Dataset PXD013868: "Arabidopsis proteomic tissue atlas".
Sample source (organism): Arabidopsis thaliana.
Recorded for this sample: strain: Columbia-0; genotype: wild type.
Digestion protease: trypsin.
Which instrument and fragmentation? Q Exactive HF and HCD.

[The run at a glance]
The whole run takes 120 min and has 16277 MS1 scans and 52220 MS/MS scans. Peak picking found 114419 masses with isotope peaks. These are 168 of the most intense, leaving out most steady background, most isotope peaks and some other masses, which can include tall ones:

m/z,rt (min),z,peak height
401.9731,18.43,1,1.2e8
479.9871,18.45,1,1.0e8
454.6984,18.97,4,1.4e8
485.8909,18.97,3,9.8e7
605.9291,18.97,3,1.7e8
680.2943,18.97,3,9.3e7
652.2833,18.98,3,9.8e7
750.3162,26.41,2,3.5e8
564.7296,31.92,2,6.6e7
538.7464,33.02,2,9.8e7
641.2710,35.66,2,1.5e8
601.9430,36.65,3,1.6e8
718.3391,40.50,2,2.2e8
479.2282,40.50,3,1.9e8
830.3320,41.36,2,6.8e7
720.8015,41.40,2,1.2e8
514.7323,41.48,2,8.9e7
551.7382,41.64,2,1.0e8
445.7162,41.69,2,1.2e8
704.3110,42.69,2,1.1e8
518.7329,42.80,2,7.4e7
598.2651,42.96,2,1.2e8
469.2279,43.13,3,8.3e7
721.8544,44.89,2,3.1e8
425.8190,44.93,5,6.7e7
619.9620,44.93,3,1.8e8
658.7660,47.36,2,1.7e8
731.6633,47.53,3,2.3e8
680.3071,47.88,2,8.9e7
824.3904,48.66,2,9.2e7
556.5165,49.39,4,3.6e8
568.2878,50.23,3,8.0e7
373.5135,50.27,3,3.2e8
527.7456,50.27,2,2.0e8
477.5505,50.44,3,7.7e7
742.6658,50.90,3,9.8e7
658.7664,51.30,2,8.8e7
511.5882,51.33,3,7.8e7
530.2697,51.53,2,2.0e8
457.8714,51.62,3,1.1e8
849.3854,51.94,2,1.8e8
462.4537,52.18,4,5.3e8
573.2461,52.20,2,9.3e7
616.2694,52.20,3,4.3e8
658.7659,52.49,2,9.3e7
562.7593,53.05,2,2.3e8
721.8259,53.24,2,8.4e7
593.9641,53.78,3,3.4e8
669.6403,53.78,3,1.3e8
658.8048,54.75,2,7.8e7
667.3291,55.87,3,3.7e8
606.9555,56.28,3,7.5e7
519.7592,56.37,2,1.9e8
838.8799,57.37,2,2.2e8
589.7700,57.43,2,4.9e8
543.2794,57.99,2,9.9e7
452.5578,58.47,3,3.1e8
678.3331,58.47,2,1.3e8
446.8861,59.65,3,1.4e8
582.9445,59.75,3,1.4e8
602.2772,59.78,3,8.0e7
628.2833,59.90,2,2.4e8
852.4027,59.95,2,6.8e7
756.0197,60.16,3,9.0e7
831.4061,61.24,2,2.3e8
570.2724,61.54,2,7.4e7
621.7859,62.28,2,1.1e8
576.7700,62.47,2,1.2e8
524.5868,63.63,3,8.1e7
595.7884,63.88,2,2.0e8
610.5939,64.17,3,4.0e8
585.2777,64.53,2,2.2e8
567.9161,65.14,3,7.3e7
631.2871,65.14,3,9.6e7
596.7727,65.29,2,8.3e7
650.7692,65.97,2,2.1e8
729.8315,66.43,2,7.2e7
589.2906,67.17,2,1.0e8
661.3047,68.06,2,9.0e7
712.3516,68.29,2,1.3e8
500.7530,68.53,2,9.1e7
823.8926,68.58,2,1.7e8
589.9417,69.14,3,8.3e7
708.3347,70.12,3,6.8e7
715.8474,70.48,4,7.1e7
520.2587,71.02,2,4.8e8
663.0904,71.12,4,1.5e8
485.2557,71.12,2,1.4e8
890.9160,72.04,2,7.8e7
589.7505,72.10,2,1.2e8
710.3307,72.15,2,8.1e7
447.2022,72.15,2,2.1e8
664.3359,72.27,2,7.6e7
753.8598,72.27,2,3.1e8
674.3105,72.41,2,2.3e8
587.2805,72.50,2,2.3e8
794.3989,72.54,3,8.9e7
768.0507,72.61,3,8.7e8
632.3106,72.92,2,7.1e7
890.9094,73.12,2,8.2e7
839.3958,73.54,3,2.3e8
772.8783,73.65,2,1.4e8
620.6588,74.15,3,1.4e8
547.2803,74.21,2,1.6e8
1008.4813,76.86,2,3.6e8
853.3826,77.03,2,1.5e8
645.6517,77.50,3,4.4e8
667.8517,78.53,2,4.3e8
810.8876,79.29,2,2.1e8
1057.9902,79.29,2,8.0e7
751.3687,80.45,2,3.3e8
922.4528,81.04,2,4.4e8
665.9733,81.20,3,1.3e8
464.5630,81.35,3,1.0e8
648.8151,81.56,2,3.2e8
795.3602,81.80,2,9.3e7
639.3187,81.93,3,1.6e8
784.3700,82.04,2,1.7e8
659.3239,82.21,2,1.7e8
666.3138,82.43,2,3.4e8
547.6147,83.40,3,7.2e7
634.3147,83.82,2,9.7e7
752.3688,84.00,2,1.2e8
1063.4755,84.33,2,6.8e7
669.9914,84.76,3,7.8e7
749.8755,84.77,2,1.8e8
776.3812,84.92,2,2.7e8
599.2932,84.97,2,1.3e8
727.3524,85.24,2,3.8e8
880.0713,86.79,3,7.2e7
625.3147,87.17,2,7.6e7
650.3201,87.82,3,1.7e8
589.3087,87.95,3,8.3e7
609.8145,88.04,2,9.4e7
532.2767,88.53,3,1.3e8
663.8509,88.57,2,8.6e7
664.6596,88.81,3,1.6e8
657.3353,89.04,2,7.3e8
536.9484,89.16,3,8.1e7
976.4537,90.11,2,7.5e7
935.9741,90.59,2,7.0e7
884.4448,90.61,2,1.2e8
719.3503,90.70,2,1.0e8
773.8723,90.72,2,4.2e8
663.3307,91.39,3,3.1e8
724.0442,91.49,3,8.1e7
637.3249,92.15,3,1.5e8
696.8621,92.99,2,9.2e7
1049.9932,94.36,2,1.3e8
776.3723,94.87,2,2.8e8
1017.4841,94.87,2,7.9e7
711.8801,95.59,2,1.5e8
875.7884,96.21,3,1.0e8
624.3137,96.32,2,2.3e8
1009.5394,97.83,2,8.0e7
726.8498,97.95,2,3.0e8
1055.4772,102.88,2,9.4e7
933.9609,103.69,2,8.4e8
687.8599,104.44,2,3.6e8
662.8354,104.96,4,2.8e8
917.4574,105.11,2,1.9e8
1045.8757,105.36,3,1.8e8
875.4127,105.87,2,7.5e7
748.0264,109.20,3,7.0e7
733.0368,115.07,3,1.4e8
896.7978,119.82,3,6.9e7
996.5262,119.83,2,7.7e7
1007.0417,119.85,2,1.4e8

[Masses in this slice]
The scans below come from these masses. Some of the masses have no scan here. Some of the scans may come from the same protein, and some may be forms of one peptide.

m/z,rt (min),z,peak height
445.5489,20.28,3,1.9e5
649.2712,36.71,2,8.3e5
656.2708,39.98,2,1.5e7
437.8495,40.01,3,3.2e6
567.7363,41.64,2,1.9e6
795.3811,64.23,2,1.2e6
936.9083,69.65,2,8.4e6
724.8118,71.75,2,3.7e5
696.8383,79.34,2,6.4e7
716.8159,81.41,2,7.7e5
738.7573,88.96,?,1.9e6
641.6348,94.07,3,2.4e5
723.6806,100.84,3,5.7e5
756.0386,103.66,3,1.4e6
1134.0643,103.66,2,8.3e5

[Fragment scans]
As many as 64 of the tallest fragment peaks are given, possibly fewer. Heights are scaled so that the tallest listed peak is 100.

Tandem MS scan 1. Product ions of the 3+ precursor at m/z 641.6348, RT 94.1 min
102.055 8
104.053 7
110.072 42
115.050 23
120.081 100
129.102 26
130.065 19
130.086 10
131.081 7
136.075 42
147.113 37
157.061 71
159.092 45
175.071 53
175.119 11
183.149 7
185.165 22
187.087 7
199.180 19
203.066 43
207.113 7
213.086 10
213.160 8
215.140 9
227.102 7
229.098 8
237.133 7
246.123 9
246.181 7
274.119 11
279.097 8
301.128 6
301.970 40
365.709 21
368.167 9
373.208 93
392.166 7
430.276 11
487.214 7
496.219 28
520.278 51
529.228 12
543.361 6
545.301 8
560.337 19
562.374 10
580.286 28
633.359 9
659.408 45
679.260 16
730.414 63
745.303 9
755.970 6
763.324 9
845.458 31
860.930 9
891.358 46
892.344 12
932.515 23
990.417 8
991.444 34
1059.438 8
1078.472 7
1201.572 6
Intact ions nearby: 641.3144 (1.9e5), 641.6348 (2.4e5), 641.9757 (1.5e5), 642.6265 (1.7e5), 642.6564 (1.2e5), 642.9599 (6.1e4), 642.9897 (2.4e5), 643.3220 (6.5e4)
Interpretation: SDPMYHSFIDPIFPEK, good, 90%
Peak assignments:
mz,ion
102.055,E immonium
104.053,M immonium
110.072,H immonium
120.081,F immonium
129.102,y1-H2O
130.086,y1-NH3
136.075,Y immonium
147.113,y1
175.071,a2
203.066,b2
213.086,internal DP
227.102,internal PE
301.128,internal YH
365.709,y6++
373.208,y3
392.166,internal PMY
520.278,y4
633.359,y5
730.414,y6
763.324,internal PMYHSF
860.930,y14++
1078.472,b9
Further peaks fit a co-eluting peptide: DYRDEPDVSWVNSLVK [z=3] - y2 246.181, b2 279.097, y5 560.337, y6 659.408, y8 932.515, b8 990.417

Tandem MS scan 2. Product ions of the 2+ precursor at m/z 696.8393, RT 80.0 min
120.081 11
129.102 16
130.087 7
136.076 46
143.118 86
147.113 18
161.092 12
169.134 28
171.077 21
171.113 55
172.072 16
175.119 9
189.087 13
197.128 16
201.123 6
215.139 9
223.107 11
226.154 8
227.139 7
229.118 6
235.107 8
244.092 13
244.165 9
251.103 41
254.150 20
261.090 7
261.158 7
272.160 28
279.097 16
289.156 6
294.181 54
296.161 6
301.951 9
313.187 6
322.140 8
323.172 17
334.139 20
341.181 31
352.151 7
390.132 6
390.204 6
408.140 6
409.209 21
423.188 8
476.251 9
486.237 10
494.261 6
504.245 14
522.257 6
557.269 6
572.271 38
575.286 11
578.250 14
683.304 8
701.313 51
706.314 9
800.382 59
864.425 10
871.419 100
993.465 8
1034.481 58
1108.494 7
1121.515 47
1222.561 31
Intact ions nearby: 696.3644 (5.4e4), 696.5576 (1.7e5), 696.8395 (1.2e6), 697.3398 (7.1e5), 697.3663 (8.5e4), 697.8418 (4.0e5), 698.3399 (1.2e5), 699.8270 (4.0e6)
Interpretation: GLTSYAVEYDFK, firm, 99%
Peak assignments:
mz,ion
120.081,F immonium
129.102,y1-H2O
130.087,y1-NH3
136.076,Y immonium
143.118,a2
147.113,y1
161.092,internal TS-CO
171.077,internal TS-H2O
171.113,b2
189.087,internal TS
197.128,internal LT-H2O
201.123,internal VE-CO
215.139,internal LT
223.107,internal SY-CO
229.118,internal VE
235.107,internal YA
244.165,a3
251.103,internal SY
254.150,b3-H2O
272.160,b3
279.097,internal YD
294.181,y2
322.140,internal SYA
334.139,internal TSY-H2O
341.181,b4-H2O
352.151,internal TSY
390.132,internal EYD-H2O
408.140,internal EYD
409.209,y3
423.188,internal TSYA
494.261,a5
504.245,b5-H2O
522.257,b5
572.271,y4
575.286,b6-H2O
683.304,y5-H2O
701.313,y5
800.382,y6
871.419,y7
1034.481,y8
1121.515,y9
1222.561,y10

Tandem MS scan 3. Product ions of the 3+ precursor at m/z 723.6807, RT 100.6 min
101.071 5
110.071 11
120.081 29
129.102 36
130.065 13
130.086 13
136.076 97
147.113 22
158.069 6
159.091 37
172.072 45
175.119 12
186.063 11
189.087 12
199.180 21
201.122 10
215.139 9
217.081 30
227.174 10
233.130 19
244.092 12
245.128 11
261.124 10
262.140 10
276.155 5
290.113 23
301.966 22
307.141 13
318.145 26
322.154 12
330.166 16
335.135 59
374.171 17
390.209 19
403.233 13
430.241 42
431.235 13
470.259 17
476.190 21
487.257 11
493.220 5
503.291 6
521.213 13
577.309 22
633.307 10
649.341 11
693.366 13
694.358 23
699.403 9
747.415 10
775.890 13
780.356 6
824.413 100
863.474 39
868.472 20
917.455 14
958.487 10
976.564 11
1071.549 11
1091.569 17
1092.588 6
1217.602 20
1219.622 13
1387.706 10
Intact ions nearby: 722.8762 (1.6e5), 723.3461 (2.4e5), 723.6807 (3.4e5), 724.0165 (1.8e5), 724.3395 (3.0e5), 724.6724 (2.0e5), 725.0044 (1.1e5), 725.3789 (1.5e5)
Interpretation: GNYWPYGLSFDYKFPTGR at M+1, firm, 99%
Peak assignments:
mz,ion
120.081,F immonium
136.076,Y immonium
159.091,W immonium
172.072,b2
175.119,y1
201.122,internal LS
233.130,internal PY-CO
245.128,internal FP
261.124,internal PY
307.141,a3
318.145,internal PYG
335.135,b3
430.241,y4
493.220,a4
521.213,b4
577.309,y5
694.358,y12++
775.890,y13++
824.413,y14++
868.472,y7
917.455,y15++
1217.602,y10
1387.706,y12

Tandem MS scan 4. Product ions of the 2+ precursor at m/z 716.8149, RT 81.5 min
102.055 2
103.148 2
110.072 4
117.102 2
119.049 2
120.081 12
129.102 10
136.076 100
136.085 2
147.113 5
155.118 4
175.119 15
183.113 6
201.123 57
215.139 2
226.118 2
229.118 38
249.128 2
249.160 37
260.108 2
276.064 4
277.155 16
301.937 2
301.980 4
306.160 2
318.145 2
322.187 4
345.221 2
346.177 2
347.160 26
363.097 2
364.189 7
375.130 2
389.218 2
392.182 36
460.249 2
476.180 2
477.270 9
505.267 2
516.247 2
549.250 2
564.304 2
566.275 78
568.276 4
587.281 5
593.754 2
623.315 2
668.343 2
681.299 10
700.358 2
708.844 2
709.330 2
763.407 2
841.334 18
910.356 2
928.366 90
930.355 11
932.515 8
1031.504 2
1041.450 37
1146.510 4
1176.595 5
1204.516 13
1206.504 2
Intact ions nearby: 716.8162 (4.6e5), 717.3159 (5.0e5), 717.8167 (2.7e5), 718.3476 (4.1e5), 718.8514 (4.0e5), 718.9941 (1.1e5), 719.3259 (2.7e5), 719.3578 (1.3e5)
Interpretation: N(deam)LYLSC(cam)DPYMR, firm, 98%
Peak assignments:
mz,ion
136.076,Y immonium
175.119,y1
201.123,a2
229.118,b2
249.160,internal LY-CO
276.064,internal C(cam)D
277.155,internal LY
306.160,y2
363.097,internal SC(cam)D
364.189,a3
392.182,b3
476.180,internal LSC(cam)D
477.270,a4
505.267,b4
549.250,y4-NH3
566.275,y4
593.754,y9-H2O++
681.299,y5
841.334,y6
910.356,y7-H2O
928.366,y7
1041.450,y8
1204.516,y9

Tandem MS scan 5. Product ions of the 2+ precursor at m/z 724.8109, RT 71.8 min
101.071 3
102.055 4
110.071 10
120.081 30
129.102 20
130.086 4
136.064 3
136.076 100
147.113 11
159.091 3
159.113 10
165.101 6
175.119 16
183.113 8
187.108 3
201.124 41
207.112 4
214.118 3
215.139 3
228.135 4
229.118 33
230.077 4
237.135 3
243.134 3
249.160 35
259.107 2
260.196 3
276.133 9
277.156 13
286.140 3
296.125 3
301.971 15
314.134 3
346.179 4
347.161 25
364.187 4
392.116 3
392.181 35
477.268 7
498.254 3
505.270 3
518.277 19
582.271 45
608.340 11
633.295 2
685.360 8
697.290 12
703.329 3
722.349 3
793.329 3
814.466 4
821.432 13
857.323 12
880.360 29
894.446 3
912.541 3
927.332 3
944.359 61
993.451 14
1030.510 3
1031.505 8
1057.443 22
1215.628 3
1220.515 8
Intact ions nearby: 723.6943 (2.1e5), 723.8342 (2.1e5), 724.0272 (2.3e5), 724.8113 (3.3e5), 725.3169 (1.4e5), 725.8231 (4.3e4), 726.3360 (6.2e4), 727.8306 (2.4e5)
Against scan 4, this peptide measures about 15.99 Da heavier. Shared peaks include that scan's b2, b3, b4 and y1. Shifted by that mass: that scan's y4 to 582.271, y5 to 697.290, y6 to 857.323, y7 to 944.359, y8 to 1057.443.
Interpretation: N(deam)LYLSC(cam)DPYM(ox)R, firm, 98%
Peak assignments:
mz,ion
136.076,Y immonium
175.119,y1
201.124,a2
229.118,b2
249.160,internal LY-CO
277.156,internal LY
364.187,a3
392.181,b3
477.268,a4
505.270,b4
582.271,y4
633.295,y5-CH4SO
697.290,y5
793.329,y6-CH4SO
857.323,y6
880.360,y7-CH4SO
927.332,y7-NH3
944.359,y7
993.451,y8-CH4SO
1057.443,y8
1220.515,y9

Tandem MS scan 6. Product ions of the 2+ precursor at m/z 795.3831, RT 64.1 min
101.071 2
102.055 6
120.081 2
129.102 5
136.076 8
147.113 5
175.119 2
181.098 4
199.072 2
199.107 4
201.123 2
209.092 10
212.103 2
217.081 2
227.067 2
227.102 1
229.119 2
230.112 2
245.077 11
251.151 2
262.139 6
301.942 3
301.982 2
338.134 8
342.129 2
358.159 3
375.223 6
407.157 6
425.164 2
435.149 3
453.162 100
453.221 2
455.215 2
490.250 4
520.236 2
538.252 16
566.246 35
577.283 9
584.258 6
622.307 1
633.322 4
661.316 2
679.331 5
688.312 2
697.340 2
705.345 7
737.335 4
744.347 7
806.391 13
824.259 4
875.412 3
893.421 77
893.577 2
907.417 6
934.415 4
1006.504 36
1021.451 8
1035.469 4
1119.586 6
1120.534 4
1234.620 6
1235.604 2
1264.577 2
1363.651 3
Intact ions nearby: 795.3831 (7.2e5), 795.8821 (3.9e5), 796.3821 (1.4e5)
Interpretation: EPEDLISTQSDLDK, firm, 99%
Peak assignments:
mz,ion
101.071,Q immonium
102.055,a1
129.102,y1-H2O
147.113,y1
199.107,a2
201.123,internal IS
209.092,b2-H2O
212.103,internal TQ-H2O
217.081,internal ED-CO
227.067,internal ED-H2O
227.102,b2
229.119,internal DL
230.112,internal TQ
245.077,internal ED
262.139,y2
338.134,b3-H2O
342.129,internal PED
358.159,internal EDL
375.223,y3
453.162,b4-H2O
455.215,internal PEDL
490.250,y4
566.246,b5-H2O
577.283,y5
584.258,b5
679.331,b6-H2O
688.312,y6-NH3
697.340,b6
705.345,y6
806.391,y7
875.412,y8-H2O
893.421,y8
1006.504,y9
1119.586,y10
1234.620,y11
1363.651,y12

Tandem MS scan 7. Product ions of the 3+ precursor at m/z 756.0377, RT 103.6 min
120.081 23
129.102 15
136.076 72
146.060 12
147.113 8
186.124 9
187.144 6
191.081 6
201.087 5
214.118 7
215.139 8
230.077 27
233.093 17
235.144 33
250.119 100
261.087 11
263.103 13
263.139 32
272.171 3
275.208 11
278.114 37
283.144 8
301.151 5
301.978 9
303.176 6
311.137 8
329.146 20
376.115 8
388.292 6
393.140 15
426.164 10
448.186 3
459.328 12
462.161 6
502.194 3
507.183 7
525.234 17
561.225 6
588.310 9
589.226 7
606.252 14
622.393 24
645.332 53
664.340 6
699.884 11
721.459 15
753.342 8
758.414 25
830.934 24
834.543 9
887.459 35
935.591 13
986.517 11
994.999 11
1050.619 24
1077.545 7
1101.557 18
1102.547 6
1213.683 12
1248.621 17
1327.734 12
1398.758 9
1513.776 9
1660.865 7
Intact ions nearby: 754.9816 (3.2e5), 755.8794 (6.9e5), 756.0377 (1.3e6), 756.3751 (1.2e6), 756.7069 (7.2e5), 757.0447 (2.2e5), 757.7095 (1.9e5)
Interpretation: NYDNVFDANYDTLVYALKK, firm, 99%
Peak assignments:
mz,ion
120.081,F immonium
129.102,y1-H2O
136.076,Y immonium
147.113,y1
186.124,internal NV-CO
187.144,internal TL-CO
214.118,internal NV
215.139,internal TL
230.077,internal DN
250.119,a2
261.087,b2-NH3
263.103,internal FD
275.208,y2
278.114,b2
329.146,internal DNV
376.115,b3-NH3
388.292,y3
393.140,b3
448.186,internal FDAN
459.328,y4
507.183,b4
589.226,b5-NH3
606.252,b5
622.393,y5
699.884,y12++
721.459,y6
830.934,y14++
834.543,y7
935.591,y8
994.999,y17++
1050.619,y9
1213.683,y10
1327.734,y11
1398.758,y12
1513.776,y13
1660.865,y14
Further peaks fit a co-eluting peptide: VYFDVEIGGEVAGR [z=2] - b2 263.139, y3 303.176, b4 525.234, y6 588.310, y7 645.332, b6 753.342, y8 758.414, y9 887.459, y11 1101.557, y12 1248.621

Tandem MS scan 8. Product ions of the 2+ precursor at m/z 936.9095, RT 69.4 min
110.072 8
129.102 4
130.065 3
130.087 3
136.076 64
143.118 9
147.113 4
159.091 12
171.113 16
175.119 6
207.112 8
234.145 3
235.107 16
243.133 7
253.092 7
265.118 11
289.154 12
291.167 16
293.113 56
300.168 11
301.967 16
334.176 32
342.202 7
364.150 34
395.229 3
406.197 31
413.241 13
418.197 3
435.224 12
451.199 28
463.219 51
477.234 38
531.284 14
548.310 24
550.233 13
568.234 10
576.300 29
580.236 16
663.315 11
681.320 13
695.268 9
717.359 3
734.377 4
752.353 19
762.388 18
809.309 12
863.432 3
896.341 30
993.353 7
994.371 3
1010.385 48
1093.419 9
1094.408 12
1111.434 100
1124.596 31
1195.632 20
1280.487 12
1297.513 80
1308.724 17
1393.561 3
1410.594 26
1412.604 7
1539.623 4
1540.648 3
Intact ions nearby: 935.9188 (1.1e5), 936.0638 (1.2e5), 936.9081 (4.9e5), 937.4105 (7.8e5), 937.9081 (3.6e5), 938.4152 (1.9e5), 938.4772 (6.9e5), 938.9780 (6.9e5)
Interpretation: VAYELWTNSNDEC(cam)GSK, firm, 99%
Peak assignments:
mz,ion
129.102,y1-H2O
130.087,y1-NH3
136.076,Y immonium
143.118,a2
147.113,y1
159.091,W immonium
171.113,b2
207.112,internal AY-CO
234.145,y2
235.107,internal AY
243.133,internal EL
265.118,internal YE-CO
291.167,y3
293.113,internal YE
300.168,internal LW
334.176,b3
364.150,internal AYE
406.197,internal YEL
435.224,a4
451.199,y4
463.219,b4
477.234,internal AYEL
548.310,a5
576.300,b5
580.236,y5
695.268,y6
762.388,b6
809.309,y7
863.432,b7
896.341,y8
993.353,y9-NH3
1010.385,y9
1093.419,y10-H2O
1094.408,y10-NH3
1111.434,y10
1280.487,y11-NH3
1297.513,y11
1393.561,y12-NH3
1410.594,y12
1539.623,y13

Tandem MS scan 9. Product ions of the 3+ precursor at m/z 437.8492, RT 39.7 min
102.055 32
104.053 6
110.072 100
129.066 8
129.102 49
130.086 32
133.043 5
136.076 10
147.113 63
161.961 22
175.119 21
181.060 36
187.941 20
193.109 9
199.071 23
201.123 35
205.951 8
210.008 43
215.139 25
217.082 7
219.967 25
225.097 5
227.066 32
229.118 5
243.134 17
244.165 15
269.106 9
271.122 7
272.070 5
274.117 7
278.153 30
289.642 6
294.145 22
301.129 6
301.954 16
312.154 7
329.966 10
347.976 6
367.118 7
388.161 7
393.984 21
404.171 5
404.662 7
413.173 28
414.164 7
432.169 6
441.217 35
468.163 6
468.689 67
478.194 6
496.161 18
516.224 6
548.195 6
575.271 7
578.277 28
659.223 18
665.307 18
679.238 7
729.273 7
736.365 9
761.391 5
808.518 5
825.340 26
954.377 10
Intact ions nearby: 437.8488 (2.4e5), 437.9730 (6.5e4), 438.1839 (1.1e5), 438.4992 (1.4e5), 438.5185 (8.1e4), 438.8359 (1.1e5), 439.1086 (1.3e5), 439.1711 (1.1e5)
Interpretation: EDLEC(cam)SHYMK, firm, 99%
Peak assignments:
mz,ion
102.055,a1
104.053,M immonium
110.072,H immonium
129.102,y1-H2O
130.086,y1-NH3
133.043,C(cam) immonium
136.076,Y immonium
147.113,y1
201.123,internal DL-CO
215.139,internal LE-CO
217.082,a2
225.097,internal SH
227.066,b2-H2O
229.118,internal DL
243.134,internal LE
278.153,y2
289.642,y4++
301.129,internal HY
388.161,internal SHY
404.171,y6-H2O++
404.662,y6-NH3++
413.173,y6++
432.169,internal HYM
441.217,y3
468.689,y7-H2O++
548.195,internal C(cam)SHY
578.277,y4
665.307,y5
825.340,y6
954.377,y7

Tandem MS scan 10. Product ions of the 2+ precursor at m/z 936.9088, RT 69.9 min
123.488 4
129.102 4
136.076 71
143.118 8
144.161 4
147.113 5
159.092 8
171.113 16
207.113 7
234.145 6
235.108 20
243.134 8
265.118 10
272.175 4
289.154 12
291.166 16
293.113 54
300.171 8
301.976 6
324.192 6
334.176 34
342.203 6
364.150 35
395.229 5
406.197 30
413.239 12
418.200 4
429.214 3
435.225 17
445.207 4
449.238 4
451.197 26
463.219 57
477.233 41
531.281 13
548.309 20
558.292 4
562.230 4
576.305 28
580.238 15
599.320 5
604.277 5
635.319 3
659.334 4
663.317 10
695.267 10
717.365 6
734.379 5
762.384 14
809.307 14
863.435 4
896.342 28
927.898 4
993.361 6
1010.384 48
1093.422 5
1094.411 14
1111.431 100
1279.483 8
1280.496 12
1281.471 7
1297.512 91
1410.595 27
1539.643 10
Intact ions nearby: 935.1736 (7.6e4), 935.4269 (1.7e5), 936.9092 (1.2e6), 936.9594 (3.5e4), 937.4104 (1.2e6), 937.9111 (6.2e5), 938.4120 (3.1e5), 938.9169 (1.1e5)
Same precursor as scan 8. Shared peaks include scan 8's y6, y7, y8, y9, y10, y11, y12 and y13.
Interpretation: VAYELWTNSNDEC(cam)GSK, firm, 99%
Peak assignments:
mz,ion
129.102,y1-H2O
136.076,Y immonium
143.118,a2
147.113,y1
159.092,W immonium
171.113,b2
207.113,internal AY-CO
234.145,y2
235.108,internal AY
243.134,internal EL
265.118,internal YE-CO
272.175,internal LW-CO
291.166,y3
293.113,internal YE
300.171,internal LW
334.176,b3
364.150,internal AYE
406.197,internal YEL
429.214,internal ELW
435.225,a4
445.207,b4-H2O
451.197,y4
463.219,b4
477.233,internal AYEL
548.309,a5
558.292,b5-H2O
562.230,y5-H2O
576.305,b5
580.238,y5
695.267,y6
762.384,b6
809.307,y7
863.435,b7
896.342,y8
927.898,p-H2O++
993.361,y9-NH3
1010.384,y9
1093.422,y10-H2O
1094.411,y10-NH3
1111.431,y10
1280.496,y11-NH3
1297.512,y11
1410.595,y12
1539.643,y13

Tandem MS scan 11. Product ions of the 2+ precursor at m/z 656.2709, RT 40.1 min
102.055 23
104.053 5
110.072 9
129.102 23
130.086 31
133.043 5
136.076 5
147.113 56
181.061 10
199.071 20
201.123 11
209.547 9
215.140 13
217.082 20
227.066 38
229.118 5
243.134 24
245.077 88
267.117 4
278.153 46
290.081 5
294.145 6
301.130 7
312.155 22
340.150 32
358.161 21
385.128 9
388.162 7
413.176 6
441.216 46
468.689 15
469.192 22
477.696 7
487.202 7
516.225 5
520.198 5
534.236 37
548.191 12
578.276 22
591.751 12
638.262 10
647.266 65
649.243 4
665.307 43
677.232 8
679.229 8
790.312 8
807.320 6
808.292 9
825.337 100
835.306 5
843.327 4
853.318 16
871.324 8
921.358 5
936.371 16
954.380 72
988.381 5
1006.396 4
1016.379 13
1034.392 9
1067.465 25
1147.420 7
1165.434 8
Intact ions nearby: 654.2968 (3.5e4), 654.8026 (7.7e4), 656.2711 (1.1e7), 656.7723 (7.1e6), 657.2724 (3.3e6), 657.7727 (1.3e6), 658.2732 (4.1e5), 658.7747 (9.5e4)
Same neutral mass as scan 9, at another charge and at about the same time. Recurring here: scan 9's y1, y2, y3, y4, y5, y6, y6++ and y7.
Interpretation: EDLEC(cam)SHYMK, firm, 99%
Peak assignments:
mz,ion
102.055,a1
104.053,M immonium
110.072,H immonium
129.102,y1-H2O
130.086,y1-NH3
133.043,C(cam) immonium
136.076,Y immonium
147.113,y1
201.123,internal DL-CO
215.140,internal LE-CO
217.082,a2
227.066,b2-H2O
229.118,internal DL
243.134,internal LE
245.077,b2
278.153,y2
290.081,internal EC(cam)
301.130,internal HY
340.150,b3-H2O
358.161,b3
385.128,internal C(cam)SH
388.162,internal SHY
413.176,y6++
441.216,y3
468.689,y7-H2O++
469.192,b4-H2O
477.696,y7++
487.202,b4
534.236,y8++
548.191,internal C(cam)SHY
578.276,y4
591.751,y9++
647.266,p-H2O++
665.307,y5
807.320,y6-H2O
825.337,y6
843.327,a7
853.318,b7-H2O
871.324,b7
936.371,y7-H2O
954.380,y7
1006.396,a8
1016.379,b8-H2O
1034.392,b8
1067.465,y8
1147.420,b9-H2O
1165.434,b9

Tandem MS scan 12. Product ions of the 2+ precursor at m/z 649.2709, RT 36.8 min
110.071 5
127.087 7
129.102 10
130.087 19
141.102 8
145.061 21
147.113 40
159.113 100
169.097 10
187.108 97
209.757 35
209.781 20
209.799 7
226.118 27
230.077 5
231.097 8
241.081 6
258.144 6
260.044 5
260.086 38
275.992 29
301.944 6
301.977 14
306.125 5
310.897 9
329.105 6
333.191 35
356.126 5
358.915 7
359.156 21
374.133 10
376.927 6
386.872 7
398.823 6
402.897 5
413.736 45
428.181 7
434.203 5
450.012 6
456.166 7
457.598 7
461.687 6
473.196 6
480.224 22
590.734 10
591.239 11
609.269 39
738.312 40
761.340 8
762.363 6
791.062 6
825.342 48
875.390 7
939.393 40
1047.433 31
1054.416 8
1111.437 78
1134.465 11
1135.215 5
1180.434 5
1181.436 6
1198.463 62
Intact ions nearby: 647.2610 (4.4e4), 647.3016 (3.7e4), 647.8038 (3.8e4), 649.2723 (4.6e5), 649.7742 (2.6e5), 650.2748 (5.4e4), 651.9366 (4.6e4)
Interpretation: VSGDNSEEM(ox)WK, firm, 99%
Peak assignments:
mz,ion
129.102,y1-H2O
130.087,y1-NH3
145.061,internal SG
147.113,y1
159.113,a2
169.097,b2-H2O
187.108,b2
226.118,b3-H2O
230.077,internal DN
260.086,internal SGD
333.191,y2
359.156,b4
374.133,internal SGDN
456.166,b5-NH3
461.687,y7-NH3++
473.196,b5
480.224,y3
590.734,y10-H2O++
591.239,y10-H2O++ isotope
609.269,y4
738.312,y5
761.340,y6-CH4SO
825.342,y6
875.390,y7-CH4SO
939.393,y7
1047.433,y9-CH4SO
1054.416,y8
1111.437,y9
1134.465,y10-CH4SO
1181.436,y10-NH3
1198.463,y10

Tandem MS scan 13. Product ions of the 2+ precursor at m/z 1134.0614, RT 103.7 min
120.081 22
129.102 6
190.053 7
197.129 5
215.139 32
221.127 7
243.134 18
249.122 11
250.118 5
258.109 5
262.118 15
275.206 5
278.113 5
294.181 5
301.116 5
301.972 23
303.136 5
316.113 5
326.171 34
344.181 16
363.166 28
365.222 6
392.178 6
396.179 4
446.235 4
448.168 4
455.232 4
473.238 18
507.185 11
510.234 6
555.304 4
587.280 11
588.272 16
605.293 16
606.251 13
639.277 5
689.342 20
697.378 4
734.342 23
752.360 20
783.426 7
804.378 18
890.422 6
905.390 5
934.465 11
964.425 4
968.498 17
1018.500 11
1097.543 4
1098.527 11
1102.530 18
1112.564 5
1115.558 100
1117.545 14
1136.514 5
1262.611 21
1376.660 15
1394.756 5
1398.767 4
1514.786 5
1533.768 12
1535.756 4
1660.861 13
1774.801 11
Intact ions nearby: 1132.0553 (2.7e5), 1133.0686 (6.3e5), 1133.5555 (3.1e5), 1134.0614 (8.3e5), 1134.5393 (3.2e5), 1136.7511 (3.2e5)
Interpretation: NYDNVFDANYDTLVYALKK at M+1, fair, 75%; else something else, speculative, 25%
Peak assignments:
mz,ion
120.081,F immonium
129.102,y1-H2O
250.118,a2
275.206,y2
278.113,b2
507.185,b4
606.251,b5
1398.767,y12
1660.861,y14

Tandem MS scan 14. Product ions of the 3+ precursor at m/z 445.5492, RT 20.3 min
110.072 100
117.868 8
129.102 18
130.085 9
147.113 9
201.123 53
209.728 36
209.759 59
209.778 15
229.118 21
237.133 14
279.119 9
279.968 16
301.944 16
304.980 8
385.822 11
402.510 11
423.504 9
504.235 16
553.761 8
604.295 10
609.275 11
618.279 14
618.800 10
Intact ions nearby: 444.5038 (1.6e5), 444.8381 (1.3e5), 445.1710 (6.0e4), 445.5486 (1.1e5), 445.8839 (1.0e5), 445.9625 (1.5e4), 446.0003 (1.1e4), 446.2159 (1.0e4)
Interpretation: VEVHEHDVNEK, good, 95%
Peak assignments:
mz,ion
110.072,H immonium
129.102,y1-H2O
130.085,y1-NH3
147.113,y1
201.123,a2
229.118,b2
237.133,internal VH
504.235,y8++
553.761,y9++
604.295,y5
609.275,y10-H2O++
618.279,y10++

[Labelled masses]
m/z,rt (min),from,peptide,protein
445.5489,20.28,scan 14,VEVHEHDVNEK,PLC4
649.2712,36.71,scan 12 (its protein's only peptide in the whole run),VSGDNSEEM(ox)WK,Sulfate adenylyltransferase subunit (A0A654G2Q8) (rests on one peptide)
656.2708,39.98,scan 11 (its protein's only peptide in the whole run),EDLEC(cam)SHYMK,MAP2A (or a close relative) (rests on one peptide)
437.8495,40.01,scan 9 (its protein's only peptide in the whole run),EDLEC(cam)SHYMK,MAP2A (or a close relative) (rests on one peptide)
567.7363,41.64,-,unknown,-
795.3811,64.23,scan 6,EPEDLISTQSDLDK,PLC4
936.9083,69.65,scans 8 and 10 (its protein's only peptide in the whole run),VAYELWTNSNDEC(cam)GSK,VSR2 (rests on one peptide)
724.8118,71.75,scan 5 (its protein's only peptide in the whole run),N(deam)LYLSC(cam)DPYM(ox)R,2-alkenal reductase [NAD(P)(+)] (Q9LFK2) (or a close relative) (rests on one peptide)
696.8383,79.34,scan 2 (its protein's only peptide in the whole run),GLTSYAVEYDFK,EXL6 (rests on one peptide)
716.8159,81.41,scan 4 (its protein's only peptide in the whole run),N(deam)LYLSC(cam)DPYMR,2-alkenal reductase [NAD(P)(+)] (Q9LFK2) (or a close relative) (rests on one peptide)
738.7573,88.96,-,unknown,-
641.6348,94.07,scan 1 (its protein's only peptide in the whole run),SDPMYHSFIDPIFPEK,RDM1 (rests on one peptide)
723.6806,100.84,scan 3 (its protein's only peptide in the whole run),GNYWPYGLSFDYKFPTGR at M+1,EXL6 (rests on one peptide)
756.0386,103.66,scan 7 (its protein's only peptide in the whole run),NYDNVFDANYDTLVYALKK,"glucan endo-1,3-beta-D-glucosidase (A0A178UQW4) (rests on one peptide)"
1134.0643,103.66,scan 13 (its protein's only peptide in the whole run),NYDNVFDANYDTLVYALKK at M+1 (uncertain),"glucan endo-1,3-beta-D-glucosidase (A0A178UQW4), if the peptide is right (rests on one peptide)"

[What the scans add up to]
- Scans 2 and 3: 2 peptides of GDSL esterase/lipase EXL6 (EXL6, Q93X94). These scans cover residues 52-69 and 255-266 of its 343 residues.
- Scans 6 and 14: 2 peptides of Phosphoinositide phospholipase C 4 (PLC4, Q944C1). These scans cover residues 288-301 and 544-554 of its 597 residues.